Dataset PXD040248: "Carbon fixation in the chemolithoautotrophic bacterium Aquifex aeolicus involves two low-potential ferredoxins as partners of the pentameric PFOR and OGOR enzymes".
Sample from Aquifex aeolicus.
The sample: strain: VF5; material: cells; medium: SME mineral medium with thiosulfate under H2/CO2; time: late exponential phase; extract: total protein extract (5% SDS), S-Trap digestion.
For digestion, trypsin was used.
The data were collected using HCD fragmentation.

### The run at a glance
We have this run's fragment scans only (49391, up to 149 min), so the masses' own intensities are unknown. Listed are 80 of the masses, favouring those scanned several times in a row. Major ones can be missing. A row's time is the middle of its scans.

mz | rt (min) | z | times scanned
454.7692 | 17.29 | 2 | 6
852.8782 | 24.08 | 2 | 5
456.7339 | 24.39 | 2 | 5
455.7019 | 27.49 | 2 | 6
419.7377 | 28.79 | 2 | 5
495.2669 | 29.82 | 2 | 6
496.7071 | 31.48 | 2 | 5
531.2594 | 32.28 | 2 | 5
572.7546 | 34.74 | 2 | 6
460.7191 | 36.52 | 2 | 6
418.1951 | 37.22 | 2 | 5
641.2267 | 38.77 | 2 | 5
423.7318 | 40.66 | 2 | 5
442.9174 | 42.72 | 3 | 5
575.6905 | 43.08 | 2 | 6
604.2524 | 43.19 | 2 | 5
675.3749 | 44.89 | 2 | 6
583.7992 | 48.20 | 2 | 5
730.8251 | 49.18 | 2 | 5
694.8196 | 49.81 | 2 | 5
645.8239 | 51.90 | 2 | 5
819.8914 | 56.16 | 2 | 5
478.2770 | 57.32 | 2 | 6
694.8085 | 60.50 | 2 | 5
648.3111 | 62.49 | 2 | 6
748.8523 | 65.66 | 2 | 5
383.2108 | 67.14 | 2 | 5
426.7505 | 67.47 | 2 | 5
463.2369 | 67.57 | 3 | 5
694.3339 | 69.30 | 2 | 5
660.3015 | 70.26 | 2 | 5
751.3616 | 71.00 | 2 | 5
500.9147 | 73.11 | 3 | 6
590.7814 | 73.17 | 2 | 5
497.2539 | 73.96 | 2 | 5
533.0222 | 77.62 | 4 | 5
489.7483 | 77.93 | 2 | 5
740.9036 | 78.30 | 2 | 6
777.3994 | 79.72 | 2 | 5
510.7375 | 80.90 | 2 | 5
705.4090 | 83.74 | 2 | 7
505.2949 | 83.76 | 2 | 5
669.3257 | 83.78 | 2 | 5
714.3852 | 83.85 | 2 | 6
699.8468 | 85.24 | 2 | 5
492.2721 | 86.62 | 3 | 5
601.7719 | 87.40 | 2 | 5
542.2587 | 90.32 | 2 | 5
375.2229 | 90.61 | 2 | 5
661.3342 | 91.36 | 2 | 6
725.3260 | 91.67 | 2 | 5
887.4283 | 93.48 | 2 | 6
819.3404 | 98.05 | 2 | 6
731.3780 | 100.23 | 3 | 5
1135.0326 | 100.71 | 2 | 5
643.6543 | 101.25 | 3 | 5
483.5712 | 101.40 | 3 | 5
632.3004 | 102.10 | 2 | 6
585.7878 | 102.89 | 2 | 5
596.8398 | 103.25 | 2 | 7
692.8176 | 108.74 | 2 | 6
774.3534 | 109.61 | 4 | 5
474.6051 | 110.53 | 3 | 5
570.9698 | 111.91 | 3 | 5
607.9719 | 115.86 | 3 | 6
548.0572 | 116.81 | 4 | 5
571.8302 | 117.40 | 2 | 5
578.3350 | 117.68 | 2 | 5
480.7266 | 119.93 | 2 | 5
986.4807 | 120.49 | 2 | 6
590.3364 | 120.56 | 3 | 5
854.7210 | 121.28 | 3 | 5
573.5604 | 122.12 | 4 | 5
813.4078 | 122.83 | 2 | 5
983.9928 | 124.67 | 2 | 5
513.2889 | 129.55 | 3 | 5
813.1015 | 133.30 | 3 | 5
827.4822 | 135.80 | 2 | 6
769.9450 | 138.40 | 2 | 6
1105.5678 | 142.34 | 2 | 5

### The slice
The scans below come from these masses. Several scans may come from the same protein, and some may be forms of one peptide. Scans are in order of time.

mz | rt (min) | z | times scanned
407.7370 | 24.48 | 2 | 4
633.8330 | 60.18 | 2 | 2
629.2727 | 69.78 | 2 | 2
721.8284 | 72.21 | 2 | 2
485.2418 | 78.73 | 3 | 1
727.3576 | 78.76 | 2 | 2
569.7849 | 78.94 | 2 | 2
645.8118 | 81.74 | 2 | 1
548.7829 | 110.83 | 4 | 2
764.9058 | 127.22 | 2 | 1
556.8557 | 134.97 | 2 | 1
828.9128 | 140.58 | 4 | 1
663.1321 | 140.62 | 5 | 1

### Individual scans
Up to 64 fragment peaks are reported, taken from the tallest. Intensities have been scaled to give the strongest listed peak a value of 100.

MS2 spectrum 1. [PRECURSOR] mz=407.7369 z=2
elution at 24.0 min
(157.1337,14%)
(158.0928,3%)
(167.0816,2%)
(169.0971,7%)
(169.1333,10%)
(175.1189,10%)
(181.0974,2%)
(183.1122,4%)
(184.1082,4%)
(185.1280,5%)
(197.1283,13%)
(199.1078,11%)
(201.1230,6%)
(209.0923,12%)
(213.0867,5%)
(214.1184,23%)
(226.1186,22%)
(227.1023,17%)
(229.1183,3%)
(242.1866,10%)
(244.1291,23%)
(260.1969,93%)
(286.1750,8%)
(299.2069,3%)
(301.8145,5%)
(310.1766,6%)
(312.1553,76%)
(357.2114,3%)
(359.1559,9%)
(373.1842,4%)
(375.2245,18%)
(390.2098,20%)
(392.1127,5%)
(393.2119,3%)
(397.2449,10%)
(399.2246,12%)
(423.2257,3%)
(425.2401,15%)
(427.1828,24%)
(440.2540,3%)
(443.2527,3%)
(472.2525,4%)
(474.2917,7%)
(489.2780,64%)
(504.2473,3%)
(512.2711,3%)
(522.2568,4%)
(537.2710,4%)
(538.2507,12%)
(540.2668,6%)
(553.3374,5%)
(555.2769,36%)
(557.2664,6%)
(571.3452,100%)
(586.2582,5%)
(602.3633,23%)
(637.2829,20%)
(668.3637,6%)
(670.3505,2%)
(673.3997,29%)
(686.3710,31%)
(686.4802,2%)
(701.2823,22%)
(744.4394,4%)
ID: KDPVDLK
Estimated confidence: high, 99%
From: Ni/Fe hydrogenase B-type cytochrome subunit (hoxZ, O66896)
Explained peaks: 169.1333 is internal PV-CO; 197.1283 is internal PV; 201.1230 is internal DL-CO; 213.0867 is internal DP; 226.1186 is b2-H2O; 227.1023 is b2-NH3; 229.1183 is internal DL; 242.1866 is y2-H2O; 244.1291 is b2; 260.1969 is y2; 286.1750 is y5++; 312.1553 is internal DPV; 357.2114 is y3-H2O; 375.2245 is y3; 399.2246 is p-NH3++; 423.2257 is b4-NH3; 425.2401 is internal PVDL; 427.1828 is internal DPVD; 440.2540 is b4; 474.2917 is y4; 537.2710 is b5-H2O; 538.2507 is b5-NH3; 553.3374 is y5-H2O; 555.2769 is b5; 571.3452 is y5; 668.3637 is b6; 686.3710 is y6
Apparently also in the isolation window: AAAIVTNR [z=2] - 175.1189 is y1; 214.1184 is b3; 390.2098 is y3; 489.2780 is y4; 602.3633 is y5; 673.3997 is y6; 744.4394 is y7

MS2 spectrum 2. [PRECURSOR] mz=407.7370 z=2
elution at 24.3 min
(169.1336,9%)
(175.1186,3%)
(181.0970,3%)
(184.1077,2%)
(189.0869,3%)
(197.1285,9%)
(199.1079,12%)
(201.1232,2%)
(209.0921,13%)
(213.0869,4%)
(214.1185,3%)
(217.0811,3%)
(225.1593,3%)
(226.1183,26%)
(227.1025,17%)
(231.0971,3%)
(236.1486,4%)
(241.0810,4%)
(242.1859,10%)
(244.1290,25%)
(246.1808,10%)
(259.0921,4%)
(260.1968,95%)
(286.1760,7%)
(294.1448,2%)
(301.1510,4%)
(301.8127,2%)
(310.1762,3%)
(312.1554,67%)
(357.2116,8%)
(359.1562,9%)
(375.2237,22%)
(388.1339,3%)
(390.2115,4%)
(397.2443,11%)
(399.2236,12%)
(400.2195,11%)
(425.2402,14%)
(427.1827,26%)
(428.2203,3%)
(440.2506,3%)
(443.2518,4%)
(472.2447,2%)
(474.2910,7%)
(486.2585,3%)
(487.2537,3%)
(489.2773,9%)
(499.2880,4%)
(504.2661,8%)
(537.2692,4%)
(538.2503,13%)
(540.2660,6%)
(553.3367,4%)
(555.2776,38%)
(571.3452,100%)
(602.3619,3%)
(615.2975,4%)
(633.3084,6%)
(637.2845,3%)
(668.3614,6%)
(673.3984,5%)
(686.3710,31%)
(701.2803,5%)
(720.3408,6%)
The same precursor as scan 1 and at about the same time. The peaks in common include that scan's b5, b6, y2, y3, y4, y5, y5++ and y6.
ID: KDPVDLK
Estimated confidence: high, 99%
From: Ni/Fe hydrogenase B-type cytochrome subunit (hoxZ, O66896)
Explained peaks: 169.1336 is internal PV-CO; 197.1285 is internal PV; 213.0869 is internal DP; 226.1183 is b2-H2O; 227.1025 is b2-NH3; 242.1859 is y2-H2O; 244.1290 is b2; 260.1968 is y2; 286.1760 is y5++; 312.1554 is internal DPV; 357.2116 is y3-H2O; 375.2237 is y3; 399.2236 is p-NH3++; 425.2402 is internal PVDL; 427.1827 is internal DPVD; 440.2506 is b4; 474.2910 is y4; 537.2692 is b5-H2O; 538.2503 is b5-NH3; 553.3367 is y5-H2O; 555.2776 is b5; 571.3452 is y5; 668.3614 is b6; 686.3710 is y6
Apparently also in the isolation window: AAAIVTNR [z=2] - 175.1186 is y1; 214.1185 is b3; 390.2115 is y3; 489.2773 is y4; 602.3619 is y5; 673.3984 is y6

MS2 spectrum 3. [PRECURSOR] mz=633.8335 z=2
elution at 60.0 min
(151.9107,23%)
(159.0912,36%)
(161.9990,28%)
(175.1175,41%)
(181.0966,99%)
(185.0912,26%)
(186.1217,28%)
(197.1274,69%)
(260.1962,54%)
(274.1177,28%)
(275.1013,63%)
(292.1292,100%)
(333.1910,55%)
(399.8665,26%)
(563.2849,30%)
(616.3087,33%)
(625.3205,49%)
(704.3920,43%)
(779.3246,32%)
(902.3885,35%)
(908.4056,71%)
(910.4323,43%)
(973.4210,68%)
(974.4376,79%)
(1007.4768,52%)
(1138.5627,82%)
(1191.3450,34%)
ID: KGDYVSEEVLK
Estimated confidence: high, 98%
From: Potassium channel protein (kch, O67715)
Explained peaks: 186.1217 is b2; 260.1962 is y2; 563.2849 is b5; 625.3205 is p-NH3++; 704.3920 is y6; 908.4056 is b8; 1007.4768 is b9; 1138.5627 is y10

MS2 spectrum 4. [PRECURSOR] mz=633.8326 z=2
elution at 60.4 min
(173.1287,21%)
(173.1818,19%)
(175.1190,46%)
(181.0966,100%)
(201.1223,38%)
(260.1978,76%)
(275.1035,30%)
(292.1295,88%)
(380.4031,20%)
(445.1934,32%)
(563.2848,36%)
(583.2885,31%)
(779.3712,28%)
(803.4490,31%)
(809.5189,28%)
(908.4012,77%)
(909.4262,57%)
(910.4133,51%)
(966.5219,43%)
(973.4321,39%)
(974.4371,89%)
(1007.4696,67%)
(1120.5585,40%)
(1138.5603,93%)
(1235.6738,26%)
Same precursor as scan 3 and at about the same time. Recurring here: scan 3's b5, b8, b9, y2 and y10.
ID: KGDYVSEEVLK
Estimated confidence: high, 99%
From: Potassium channel protein (kch, O67715)
Explained peaks: 260.1978 is y2; 445.1934 is internal VSEE; 563.2848 is b5; 779.3712 is b7; 803.4490 is y7; 908.4012 is b8; 966.5219 is y8; 1007.4696 is b9; 1120.5585 is b10; 1138.5603 is y10

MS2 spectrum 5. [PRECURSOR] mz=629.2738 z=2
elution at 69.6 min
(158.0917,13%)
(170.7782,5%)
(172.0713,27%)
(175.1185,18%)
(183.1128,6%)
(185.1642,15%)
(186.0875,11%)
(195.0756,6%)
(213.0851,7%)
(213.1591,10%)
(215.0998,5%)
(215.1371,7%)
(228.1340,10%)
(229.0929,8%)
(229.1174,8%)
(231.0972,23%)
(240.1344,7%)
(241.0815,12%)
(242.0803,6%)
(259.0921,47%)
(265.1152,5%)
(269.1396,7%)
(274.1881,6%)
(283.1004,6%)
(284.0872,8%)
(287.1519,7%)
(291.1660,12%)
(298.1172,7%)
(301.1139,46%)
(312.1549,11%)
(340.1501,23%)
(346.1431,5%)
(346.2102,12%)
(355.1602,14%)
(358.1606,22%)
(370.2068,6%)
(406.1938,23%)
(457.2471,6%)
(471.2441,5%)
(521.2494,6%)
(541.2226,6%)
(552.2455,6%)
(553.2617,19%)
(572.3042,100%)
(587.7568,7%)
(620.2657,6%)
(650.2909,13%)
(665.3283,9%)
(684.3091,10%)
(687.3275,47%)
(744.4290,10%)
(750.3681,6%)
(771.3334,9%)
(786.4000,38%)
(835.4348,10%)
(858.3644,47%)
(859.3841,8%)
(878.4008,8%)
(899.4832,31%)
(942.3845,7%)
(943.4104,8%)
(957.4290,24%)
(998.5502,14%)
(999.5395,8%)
ID: NGEVSSMFN[Deamidated]GSK
Estimated confidence: high, 99%
From: Ni/Fe hydrogenase B-type cytochrome subunit (hoxZ, O66896)
Explained peaks: 172.0713 is b2; 283.1004 is b3-H2O; 284.0872 is b3-NH3; 291.1660 is y3; 301.1139 is b3; 406.1938 is y4; 553.2617 is y5; 620.2657 is p-H2O++; 771.3334 is y7; 858.3644 is y8; 957.4290 is y9

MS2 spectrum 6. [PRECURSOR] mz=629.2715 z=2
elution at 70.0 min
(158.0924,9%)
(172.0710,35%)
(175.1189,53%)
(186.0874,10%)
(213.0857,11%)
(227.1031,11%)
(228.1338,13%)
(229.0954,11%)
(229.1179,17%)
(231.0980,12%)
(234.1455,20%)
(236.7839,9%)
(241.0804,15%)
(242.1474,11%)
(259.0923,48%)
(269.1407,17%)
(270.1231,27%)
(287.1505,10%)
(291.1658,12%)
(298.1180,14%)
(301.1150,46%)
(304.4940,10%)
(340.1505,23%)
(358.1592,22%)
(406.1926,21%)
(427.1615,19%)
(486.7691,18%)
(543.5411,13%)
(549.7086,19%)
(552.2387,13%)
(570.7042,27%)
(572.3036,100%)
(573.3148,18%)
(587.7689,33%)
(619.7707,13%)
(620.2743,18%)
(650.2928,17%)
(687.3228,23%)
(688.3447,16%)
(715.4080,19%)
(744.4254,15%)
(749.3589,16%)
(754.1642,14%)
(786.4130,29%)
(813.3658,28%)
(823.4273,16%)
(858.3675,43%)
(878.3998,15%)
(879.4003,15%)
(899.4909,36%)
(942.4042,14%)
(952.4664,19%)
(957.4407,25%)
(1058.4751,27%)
The same precursor as scan 5 and at about the same time. The peaks in common include scan 5's b2, b3, y3, y4, y8 and y9.
ID: NGEVSSMFN[Deamidated]GSK
Estimated confidence: high, 98%
From: Ni/Fe hydrogenase B-type cytochrome subunit (hoxZ, O66896)
Explained peaks: 172.0710 is b2; 234.1455 is y2; 291.1658 is y3; 301.1150 is b3; 406.1926 is y4; 620.2743 is p-H2O++; 858.3675 is y8; 957.4407 is y9

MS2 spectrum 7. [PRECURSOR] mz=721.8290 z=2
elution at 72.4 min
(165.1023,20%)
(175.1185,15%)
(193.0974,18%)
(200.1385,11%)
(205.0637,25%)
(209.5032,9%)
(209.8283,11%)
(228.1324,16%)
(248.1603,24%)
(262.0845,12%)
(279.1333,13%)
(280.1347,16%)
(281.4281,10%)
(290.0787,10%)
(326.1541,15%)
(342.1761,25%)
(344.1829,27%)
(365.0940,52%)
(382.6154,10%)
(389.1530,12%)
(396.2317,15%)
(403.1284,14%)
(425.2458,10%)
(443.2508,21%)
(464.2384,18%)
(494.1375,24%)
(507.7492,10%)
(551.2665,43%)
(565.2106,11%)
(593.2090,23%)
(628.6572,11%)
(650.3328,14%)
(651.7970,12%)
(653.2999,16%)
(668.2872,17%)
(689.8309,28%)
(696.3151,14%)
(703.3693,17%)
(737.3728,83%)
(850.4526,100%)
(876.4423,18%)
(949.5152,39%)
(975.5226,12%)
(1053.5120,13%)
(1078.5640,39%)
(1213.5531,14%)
ID: no peptide assigned

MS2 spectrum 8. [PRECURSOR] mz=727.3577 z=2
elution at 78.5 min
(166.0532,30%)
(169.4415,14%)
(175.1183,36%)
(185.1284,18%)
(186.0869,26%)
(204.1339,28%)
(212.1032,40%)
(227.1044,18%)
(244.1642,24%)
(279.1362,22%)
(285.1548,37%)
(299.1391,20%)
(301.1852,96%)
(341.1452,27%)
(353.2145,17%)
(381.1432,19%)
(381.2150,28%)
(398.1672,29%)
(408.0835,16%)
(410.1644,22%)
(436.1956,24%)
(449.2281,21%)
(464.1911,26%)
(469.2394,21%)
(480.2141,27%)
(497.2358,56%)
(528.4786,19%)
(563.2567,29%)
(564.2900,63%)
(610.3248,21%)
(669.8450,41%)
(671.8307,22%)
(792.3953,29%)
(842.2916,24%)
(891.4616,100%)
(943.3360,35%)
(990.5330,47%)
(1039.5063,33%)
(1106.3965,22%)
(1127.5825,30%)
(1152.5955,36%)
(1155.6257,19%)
ID: DPNHVVIDLC[Carbamidomethyl]SGK
Estimated confidence: high, 99%
From: Methyltransferase domain-containing protein (aq_442, O66752)
Explained peaks: 204.1339 is y2; 299.1391 is a3; 436.1956 is a4; 464.1911 is b4; 563.2567 is b5; 564.2900 is y5; 669.8450 is y12++; 792.3953 is y7; 891.4616 is y8; 990.5330 is y9; 1127.5825 is y10

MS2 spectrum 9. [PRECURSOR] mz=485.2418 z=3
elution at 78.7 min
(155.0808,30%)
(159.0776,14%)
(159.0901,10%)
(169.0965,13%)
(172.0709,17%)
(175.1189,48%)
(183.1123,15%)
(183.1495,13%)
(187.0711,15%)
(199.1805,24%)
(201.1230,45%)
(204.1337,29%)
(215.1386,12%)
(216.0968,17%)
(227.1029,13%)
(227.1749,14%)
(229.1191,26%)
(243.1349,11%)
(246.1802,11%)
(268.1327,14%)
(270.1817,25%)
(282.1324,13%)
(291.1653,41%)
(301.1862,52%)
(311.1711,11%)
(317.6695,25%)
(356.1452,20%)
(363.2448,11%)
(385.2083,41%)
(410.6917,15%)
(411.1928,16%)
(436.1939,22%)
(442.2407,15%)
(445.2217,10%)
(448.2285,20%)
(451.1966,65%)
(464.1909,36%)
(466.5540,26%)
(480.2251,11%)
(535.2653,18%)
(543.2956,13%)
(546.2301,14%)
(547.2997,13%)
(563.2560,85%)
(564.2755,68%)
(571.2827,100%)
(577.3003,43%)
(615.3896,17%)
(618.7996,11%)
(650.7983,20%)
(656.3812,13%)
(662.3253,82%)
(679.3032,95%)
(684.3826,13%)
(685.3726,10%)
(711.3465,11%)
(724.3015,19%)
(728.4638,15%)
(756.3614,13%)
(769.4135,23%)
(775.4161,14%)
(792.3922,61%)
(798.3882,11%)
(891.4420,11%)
The same neutral mass as scan 8, at another charge and at about the same time. Recurring here: that scan's b4, b5, y2 and y7.
ID: DPNHVVIDLC[Carbamidomethyl]SGK
Estimated confidence: high, 99%
From: Methyltransferase domain-containing protein (aq_442, O66752)
Explained peaks: 204.1337 is y2; 282.1324 is b5++; 291.1653 is y3; 436.1939 is a4; 448.2285 is internal PNHV; 451.1966 is y4; 464.1909 is b4; 535.2653 is a5; 546.2301 is b5-NH3; 547.2997 is internal PNHVV; 563.2560 is b5; 564.2755 is y5; 662.3253 is b6; 679.3032 is y6; 775.4161 is b7; 792.3922 is y7
Apparently also in the isolation window: RGEVEIPEEIPGK [z=3] - 301.1862 is y3; 442.2407 is b4; 571.2827 is b5; 769.4135 is y7

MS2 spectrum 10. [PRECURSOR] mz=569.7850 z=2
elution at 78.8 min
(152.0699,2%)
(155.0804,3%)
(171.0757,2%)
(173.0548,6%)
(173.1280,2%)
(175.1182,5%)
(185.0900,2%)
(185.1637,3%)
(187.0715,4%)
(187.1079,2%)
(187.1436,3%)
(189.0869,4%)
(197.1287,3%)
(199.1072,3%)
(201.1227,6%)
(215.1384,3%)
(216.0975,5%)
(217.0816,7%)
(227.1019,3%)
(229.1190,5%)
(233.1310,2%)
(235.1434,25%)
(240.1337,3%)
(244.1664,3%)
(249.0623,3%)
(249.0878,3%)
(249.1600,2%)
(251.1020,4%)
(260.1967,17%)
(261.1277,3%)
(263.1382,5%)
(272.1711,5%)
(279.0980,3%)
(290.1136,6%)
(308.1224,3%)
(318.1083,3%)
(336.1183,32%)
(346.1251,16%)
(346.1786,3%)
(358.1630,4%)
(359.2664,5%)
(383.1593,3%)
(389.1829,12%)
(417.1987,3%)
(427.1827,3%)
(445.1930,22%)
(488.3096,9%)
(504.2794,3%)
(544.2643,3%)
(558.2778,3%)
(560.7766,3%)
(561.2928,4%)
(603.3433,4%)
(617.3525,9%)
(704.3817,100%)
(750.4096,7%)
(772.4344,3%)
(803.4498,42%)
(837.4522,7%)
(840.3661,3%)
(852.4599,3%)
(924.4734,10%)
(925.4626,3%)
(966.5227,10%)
Compared with scan 4, the neutral mass is about 128.10 Da lighter. The peaks in common include that scan's y2, y7 and y8.
ID: GDYVSEEVLK
Estimated confidence: high, 99%
From: Potassium channel protein (kch, O67715)
Explained peaks: 173.0548 is b2; 187.1079 is internal VS; 189.0869 is internal SE-CO; 201.1227 is internal EV-CO; 217.0816 is internal SE; 229.1190 is internal EV; 235.1434 is internal YV-CO; 251.1020 is internal DY-CO; 260.1967 is y2; 263.1382 is internal YV; 279.0980 is internal DY; 308.1224 is a3; 318.1083 is b3-H2O; 336.1183 is b3; 346.1251 is internal SEE; 358.1630 is internal EEV; 359.2664 is y3; 445.1930 is internal VSEE; 488.3096 is y4; 560.7766 is p-H2O++; 617.3525 is y5; 704.3817 is y6; 803.4498 is y7; 966.5227 is y8

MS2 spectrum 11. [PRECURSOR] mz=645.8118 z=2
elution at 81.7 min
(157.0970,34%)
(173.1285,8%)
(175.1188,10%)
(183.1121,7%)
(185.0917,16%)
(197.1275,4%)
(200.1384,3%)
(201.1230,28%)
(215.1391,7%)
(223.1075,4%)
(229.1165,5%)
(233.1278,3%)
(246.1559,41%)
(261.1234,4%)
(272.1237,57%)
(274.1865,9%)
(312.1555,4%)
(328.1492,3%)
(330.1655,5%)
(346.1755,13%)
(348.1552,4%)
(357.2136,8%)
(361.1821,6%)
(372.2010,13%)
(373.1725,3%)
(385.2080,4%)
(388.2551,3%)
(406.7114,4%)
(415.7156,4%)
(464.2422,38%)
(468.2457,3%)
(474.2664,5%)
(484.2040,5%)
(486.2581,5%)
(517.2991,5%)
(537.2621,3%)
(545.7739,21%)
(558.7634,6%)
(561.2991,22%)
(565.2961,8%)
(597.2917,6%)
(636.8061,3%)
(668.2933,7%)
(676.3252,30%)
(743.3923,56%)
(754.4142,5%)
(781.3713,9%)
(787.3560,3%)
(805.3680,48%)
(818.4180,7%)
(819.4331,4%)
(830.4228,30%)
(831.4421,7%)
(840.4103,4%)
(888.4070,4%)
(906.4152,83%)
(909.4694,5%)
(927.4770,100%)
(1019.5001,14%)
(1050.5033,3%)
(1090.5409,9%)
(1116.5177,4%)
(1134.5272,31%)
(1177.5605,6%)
ID: GVDLTEDSIDAR
Estimated confidence: high, 99%
From: Potassium channel protein (kch, O67715)
Explained peaks: 157.0970 is b2; 173.1285 is internal SI-CO; 175.1188 is y1; 183.1121 is internal SI-H2O; 197.1275 is internal LT-H2O; 201.1230 is internal SI; 215.1391 is internal LT; 229.1165 is internal DL; 246.1559 is y2; 272.1237 is b3; 312.1555 is internal DLT-H2O; 330.1655 is internal DLT; 357.2136 is a4; 361.1821 is y3; 385.2080 is b4; 468.2457 is b5-H2O; 474.2664 is y4; 486.2581 is b5; 558.7634 is y10-H2O++; 561.2991 is y5; 597.2917 is b6-H2O; 636.8061 is p-H2O++; 676.3252 is y6; 787.3560 is y7-H2O; 805.3680 is y7; 888.4070 is y8-H2O; 906.4152 is y8; 1019.5001 is y9; 1134.5272 is y10

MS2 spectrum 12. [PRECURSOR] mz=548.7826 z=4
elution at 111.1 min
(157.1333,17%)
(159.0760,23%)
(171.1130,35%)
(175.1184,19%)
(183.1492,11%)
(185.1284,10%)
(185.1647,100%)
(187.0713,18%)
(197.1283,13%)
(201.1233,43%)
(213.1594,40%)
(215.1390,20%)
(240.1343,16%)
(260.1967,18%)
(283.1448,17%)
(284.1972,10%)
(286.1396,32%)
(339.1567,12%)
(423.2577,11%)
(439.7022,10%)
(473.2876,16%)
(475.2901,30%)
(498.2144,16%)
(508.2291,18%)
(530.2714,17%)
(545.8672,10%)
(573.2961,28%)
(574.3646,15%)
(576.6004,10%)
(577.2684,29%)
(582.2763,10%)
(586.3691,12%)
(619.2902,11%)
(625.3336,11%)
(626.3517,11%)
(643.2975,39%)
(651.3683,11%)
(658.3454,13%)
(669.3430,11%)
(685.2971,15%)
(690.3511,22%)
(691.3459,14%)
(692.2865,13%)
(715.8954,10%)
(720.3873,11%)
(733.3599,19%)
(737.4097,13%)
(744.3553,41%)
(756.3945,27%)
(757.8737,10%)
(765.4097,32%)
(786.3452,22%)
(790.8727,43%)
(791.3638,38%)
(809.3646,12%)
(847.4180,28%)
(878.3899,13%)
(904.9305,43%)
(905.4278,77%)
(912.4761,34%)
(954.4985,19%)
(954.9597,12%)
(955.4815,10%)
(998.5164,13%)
ID: VIAVDIDEGADREHFTYLK at M+1
Estimated confidence: high, 99%
From: Methyltransferase domain-containing protein (aq_442, O66752)
Explained peaks: 185.1647 is a2; 213.1594 is b2; 260.1967 is y2; 284.1972 is b3; 286.1396 is internal AVD; 423.2577 is y3; 733.3599 is y12++; 790.8727 is y13++; 847.4180 is y14++; 904.9305 is y15++; 905.4278 is y15++ M+1; 912.4761 is b9

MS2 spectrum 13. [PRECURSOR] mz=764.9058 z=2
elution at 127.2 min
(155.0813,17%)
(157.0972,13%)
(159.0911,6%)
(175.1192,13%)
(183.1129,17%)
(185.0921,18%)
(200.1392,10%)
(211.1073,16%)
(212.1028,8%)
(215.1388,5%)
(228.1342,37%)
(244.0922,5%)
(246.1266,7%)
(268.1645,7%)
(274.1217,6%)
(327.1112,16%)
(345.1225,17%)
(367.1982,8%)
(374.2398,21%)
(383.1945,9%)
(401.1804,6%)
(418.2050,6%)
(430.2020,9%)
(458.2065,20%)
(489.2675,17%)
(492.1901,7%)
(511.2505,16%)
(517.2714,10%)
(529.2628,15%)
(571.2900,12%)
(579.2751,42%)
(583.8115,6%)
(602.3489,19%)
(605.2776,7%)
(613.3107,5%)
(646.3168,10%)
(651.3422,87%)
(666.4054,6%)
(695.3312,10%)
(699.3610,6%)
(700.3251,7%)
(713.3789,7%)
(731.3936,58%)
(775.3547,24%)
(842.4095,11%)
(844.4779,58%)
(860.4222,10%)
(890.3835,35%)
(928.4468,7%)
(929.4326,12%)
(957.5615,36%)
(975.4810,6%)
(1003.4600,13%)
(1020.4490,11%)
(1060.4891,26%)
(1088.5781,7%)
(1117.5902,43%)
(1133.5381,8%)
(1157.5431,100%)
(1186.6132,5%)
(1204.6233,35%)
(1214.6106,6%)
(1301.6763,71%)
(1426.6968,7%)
ID: INPSC[Carbamidomethyl]LIEIDGGIK
Estimated confidence: high, 99%
From: Ribulose-phosphate 3-epimerase (rpe, O67098)
Explained peaks: 157.0972 is internal PS-CO; 185.0921 is internal PS; 200.1392 is a2; 211.1073 is b2-NH3; 212.1028 is internal NP; 228.1342 is b2; 246.1266 is internal C[Carbamidomethyl]L-CO; 274.1217 is internal C[Carbamidomethyl]L; 327.1112 is internal PSC[Carbamidomethyl]-H2O; 345.1225 is internal PSC[Carbamidomethyl]; 374.2398 is y4; 458.2065 is internal PSC[Carbamidomethyl]L; 489.2675 is y5; 571.2900 is internal PSC[Carbamidomethyl]LI; 602.3489 is y6; 651.3422 is y12++; 699.3610 is y13-H2O++; 713.3789 is y7-H2O; 731.3936 is y7; 844.4779 is y8; 957.5615 is y9; 1117.5902 is y10; 1186.6132 is y11-H2O; 1204.6233 is y11; 1301.6763 is y12
Apparently also in the isolation window: EGDKVPSFC[Carbamidomethyl]LPGIDEEVNER [z=3] - 175.1192 is y1; 418.2050 is y3; 517.2714 is y4; 529.2628 is b5; 646.3168 is y5; 775.3547 is y6; 890.3835 is y7; 1020.4490 is b9; 1060.4891 is y9; 1157.5431 is y10

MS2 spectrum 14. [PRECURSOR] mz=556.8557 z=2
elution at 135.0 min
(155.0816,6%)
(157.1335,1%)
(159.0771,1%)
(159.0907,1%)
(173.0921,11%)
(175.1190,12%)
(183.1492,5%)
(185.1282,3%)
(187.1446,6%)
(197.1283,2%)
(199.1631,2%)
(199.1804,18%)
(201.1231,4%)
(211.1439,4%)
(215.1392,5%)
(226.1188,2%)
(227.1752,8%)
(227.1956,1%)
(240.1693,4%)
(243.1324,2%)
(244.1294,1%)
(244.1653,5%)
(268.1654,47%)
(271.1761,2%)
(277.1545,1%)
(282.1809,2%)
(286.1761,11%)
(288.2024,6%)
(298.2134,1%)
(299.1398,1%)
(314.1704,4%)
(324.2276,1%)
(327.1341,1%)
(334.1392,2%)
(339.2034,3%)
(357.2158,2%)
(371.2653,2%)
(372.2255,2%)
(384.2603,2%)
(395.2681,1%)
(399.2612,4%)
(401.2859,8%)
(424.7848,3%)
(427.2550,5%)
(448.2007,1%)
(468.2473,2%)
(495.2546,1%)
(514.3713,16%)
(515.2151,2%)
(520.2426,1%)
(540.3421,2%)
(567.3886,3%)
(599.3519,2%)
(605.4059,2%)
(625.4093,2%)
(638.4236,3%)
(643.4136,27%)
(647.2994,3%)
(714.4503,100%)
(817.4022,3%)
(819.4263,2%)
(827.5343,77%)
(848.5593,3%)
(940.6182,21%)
ID: ATIIAEILLR
Estimated confidence: high, 99%
From: Potassium channel protein (kch, O67715)
Explained peaks: 155.0816 is b2-H2O; 157.1335 is internal IA-CO; 173.0921 is b2; 175.1190 is y1; 185.1282 is internal IA; 187.1446 is internal TI-CO; 197.1283 is internal TI-H2O; 199.1804 is internal II-CO; 215.1392 is internal TI; 227.1752 is internal II; 243.1324 is internal EI; 268.1654 is b3-H2O; 271.1761 is y2-NH3; 286.1761 is b3; 288.2024 is y2; 298.2134 is internal IIA; 314.1704 is internal IAE; 371.2653 is a4; 384.2603 is y3-NH3; 399.2612 is b4; 401.2859 is y3; 427.2550 is internal IIAE; 514.3713 is y4; 625.4093 is y5-H2O; 643.4136 is y5; 714.4503 is y6; 827.5343 is y7; 940.6182 is y8

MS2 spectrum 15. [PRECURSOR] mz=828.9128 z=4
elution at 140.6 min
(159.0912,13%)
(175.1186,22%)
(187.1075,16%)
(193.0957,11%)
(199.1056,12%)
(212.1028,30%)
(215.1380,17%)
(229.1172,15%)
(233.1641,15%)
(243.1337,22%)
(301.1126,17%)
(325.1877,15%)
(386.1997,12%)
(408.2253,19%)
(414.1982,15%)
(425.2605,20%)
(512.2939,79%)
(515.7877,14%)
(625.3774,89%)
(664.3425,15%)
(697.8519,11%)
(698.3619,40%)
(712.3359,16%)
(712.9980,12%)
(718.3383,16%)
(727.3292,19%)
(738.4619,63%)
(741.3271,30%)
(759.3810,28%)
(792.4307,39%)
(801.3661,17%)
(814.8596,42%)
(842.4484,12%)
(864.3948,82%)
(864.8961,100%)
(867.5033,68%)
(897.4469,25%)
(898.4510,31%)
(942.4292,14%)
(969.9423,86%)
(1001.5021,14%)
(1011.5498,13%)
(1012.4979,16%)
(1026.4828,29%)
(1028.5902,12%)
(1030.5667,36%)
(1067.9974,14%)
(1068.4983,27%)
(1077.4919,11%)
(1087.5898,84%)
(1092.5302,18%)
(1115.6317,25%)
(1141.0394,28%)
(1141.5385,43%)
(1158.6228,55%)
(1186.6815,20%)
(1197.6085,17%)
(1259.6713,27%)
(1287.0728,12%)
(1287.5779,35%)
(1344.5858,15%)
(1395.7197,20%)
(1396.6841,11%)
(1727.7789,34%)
ID: GGADILHYDVMDGHFVPNITAGYEILSHIR at M+2
Estimated confidence: high, 99%
From: Ribulose-phosphate 3-epimerase (rpe, O67098)
Explained peaks: 175.1186 is y1; 212.1028 is internal PN; 215.1380 is internal IT; 229.1172 is internal DI; 243.1337 is internal EI; 301.1126 is b4; 325.1877 is internal PNI; 386.1997 is a5; 414.1982 is b5; 425.2605 is y3; 512.2939 is y4; 515.7877 is y8++; 625.3774 is y5; 664.3425 is b7; 718.3383 is b20+++; 738.4619 is y6; 741.3271 is b14++; 792.4307 is y14++; 814.8596 is b15++; 864.3948 is b16++; 864.8961 is b16++ M+1; 867.5033 is y7; 942.4292 is b9; 969.9423 is b18++; 1026.4828 is b19++; 1030.5667 is y8; 1067.9974 is b20-H2O++; 1068.4983 is b20-NH3++; 1087.5898 is y9; 1141.0394 is b22++; 1141.5385 is b22++ M+1; 1158.6228 is y10; 1259.6713 is y11; 1344.5858 is b13; 1727.7789 is b16

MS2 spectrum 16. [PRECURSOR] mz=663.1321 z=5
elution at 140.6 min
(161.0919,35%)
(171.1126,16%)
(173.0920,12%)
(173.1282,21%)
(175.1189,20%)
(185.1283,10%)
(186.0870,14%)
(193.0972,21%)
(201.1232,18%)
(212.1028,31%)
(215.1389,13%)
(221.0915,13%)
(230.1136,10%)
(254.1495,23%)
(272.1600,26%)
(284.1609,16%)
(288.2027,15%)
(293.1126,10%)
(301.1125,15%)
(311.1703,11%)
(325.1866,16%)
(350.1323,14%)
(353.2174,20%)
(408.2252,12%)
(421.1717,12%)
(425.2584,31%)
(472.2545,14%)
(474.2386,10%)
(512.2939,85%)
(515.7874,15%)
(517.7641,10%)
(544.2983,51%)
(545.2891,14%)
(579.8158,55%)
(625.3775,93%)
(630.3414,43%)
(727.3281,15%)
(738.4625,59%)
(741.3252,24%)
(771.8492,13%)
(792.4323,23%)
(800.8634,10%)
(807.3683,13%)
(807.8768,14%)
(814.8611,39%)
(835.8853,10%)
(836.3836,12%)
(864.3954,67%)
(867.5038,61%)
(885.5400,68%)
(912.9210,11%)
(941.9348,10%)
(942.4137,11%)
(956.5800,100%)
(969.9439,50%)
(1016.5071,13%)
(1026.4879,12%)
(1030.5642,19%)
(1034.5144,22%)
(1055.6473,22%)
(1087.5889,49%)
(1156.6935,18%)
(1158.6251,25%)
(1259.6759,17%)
ID: GGADILHYDVMDGHFVPNITAGYEILSHIR at M+1
Estimated confidence: high, 99%
From: Ribulose-phosphate 3-epimerase (rpe, O67098)
Explained peaks: 173.0920 is internal TA; 173.1282 is internal LS-CO; 175.1189 is y1; 186.0870 is b3; 193.0972 is internal GY-CO; 201.1232 is internal LS; 212.1028 is internal PN; 215.1389 is internal IT; 221.0915 is internal GY; 230.1136 is internal TAG; 288.2027 is y2; 293.1126 is internal YE; 301.1125 is b4; 311.1703 is internal VPN; 325.1866 is internal PNI; 350.1323 is internal GYE; 421.1717 is internal AGYE; 425.2584 is y3; 512.2939 is y4; 515.7874 is y8++; 544.2983 is y9++; 579.8158 is y10++; 625.3775 is y5; 630.3414 is y11++; 738.4625 is y6; 741.3252 is b14++; 792.4323 is y14++; 814.8611 is b15++; 864.3954 is b16++; 867.5038 is y7; 912.9210 is b17++; 969.9439 is b18++; 1026.4879 is b19++; 1030.5642 is y8; 1087.5889 is y9; 1158.6251 is y10; 1259.6759 is y11

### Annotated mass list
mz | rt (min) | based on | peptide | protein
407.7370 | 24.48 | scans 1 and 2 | KDPVDLK | hoxZ
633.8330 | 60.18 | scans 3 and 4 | KGDYVSEEVLK | kch
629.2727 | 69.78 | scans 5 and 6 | NGEVSSMFN[Deamidated]GSK | hoxZ
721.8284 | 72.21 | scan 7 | unknown | -
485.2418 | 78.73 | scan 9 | DPNHVVIDLC[Carbamidomethyl]SGK | Methyltransferase domain-containing protein (O66752)
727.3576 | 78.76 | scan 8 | DPNHVVIDLC[Carbamidomethyl]SGK | Methyltransferase domain-containing protein (O66752)
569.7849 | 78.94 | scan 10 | GDYVSEEVLK | kch
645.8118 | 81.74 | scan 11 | GVDLTEDSIDAR | kch
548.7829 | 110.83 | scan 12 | VIAVDIDEGADREHFTYLK at M+1 | Methyltransferase domain-containing protein (O66752)
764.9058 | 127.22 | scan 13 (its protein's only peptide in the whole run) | INPSC[Carbamidomethyl]LIEIDGGIK | rpe (rests on one peptide)
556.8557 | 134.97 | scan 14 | ATIIAEILLR | kch
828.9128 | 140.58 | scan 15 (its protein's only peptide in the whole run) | GGADILHYDVMDGHFVPNITAGYEILSHIR at M+2 | rpe (rests on one peptide)
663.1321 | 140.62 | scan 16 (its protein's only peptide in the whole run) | GGADILHYDVMDGHFVPNITAGYEILSHIR at M+1 | rpe (rests on one peptide)

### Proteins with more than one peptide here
- Scans 1, 2, 5 and 6: 2 peptides of Ni/Fe hydrogenase B-type cytochrome subunit (hoxZ, O66896). These scans cover residues 204-215 and 219-225 of its 228 residues.
- Scans 3, 4, 10, 11 and 14: 4 peptides of Potassium channel protein (kch, O67715). These scans cover residues 290-300, 317-328 and 343-352 of its 455 residues.
- Scans 8, 9 and 12: 2 peptides of Methyltransferase domain-containing protein (aq_442, O66752). These scans cover residues 57-69 and 85-103 of its 219 residues.
- Scans 13, 15 and 16: 2 peptides of Ribulose-phosphate 3-epimerase (rpe, O67098). These scans cover residues 26-55 and 165-178 of its 222 residues.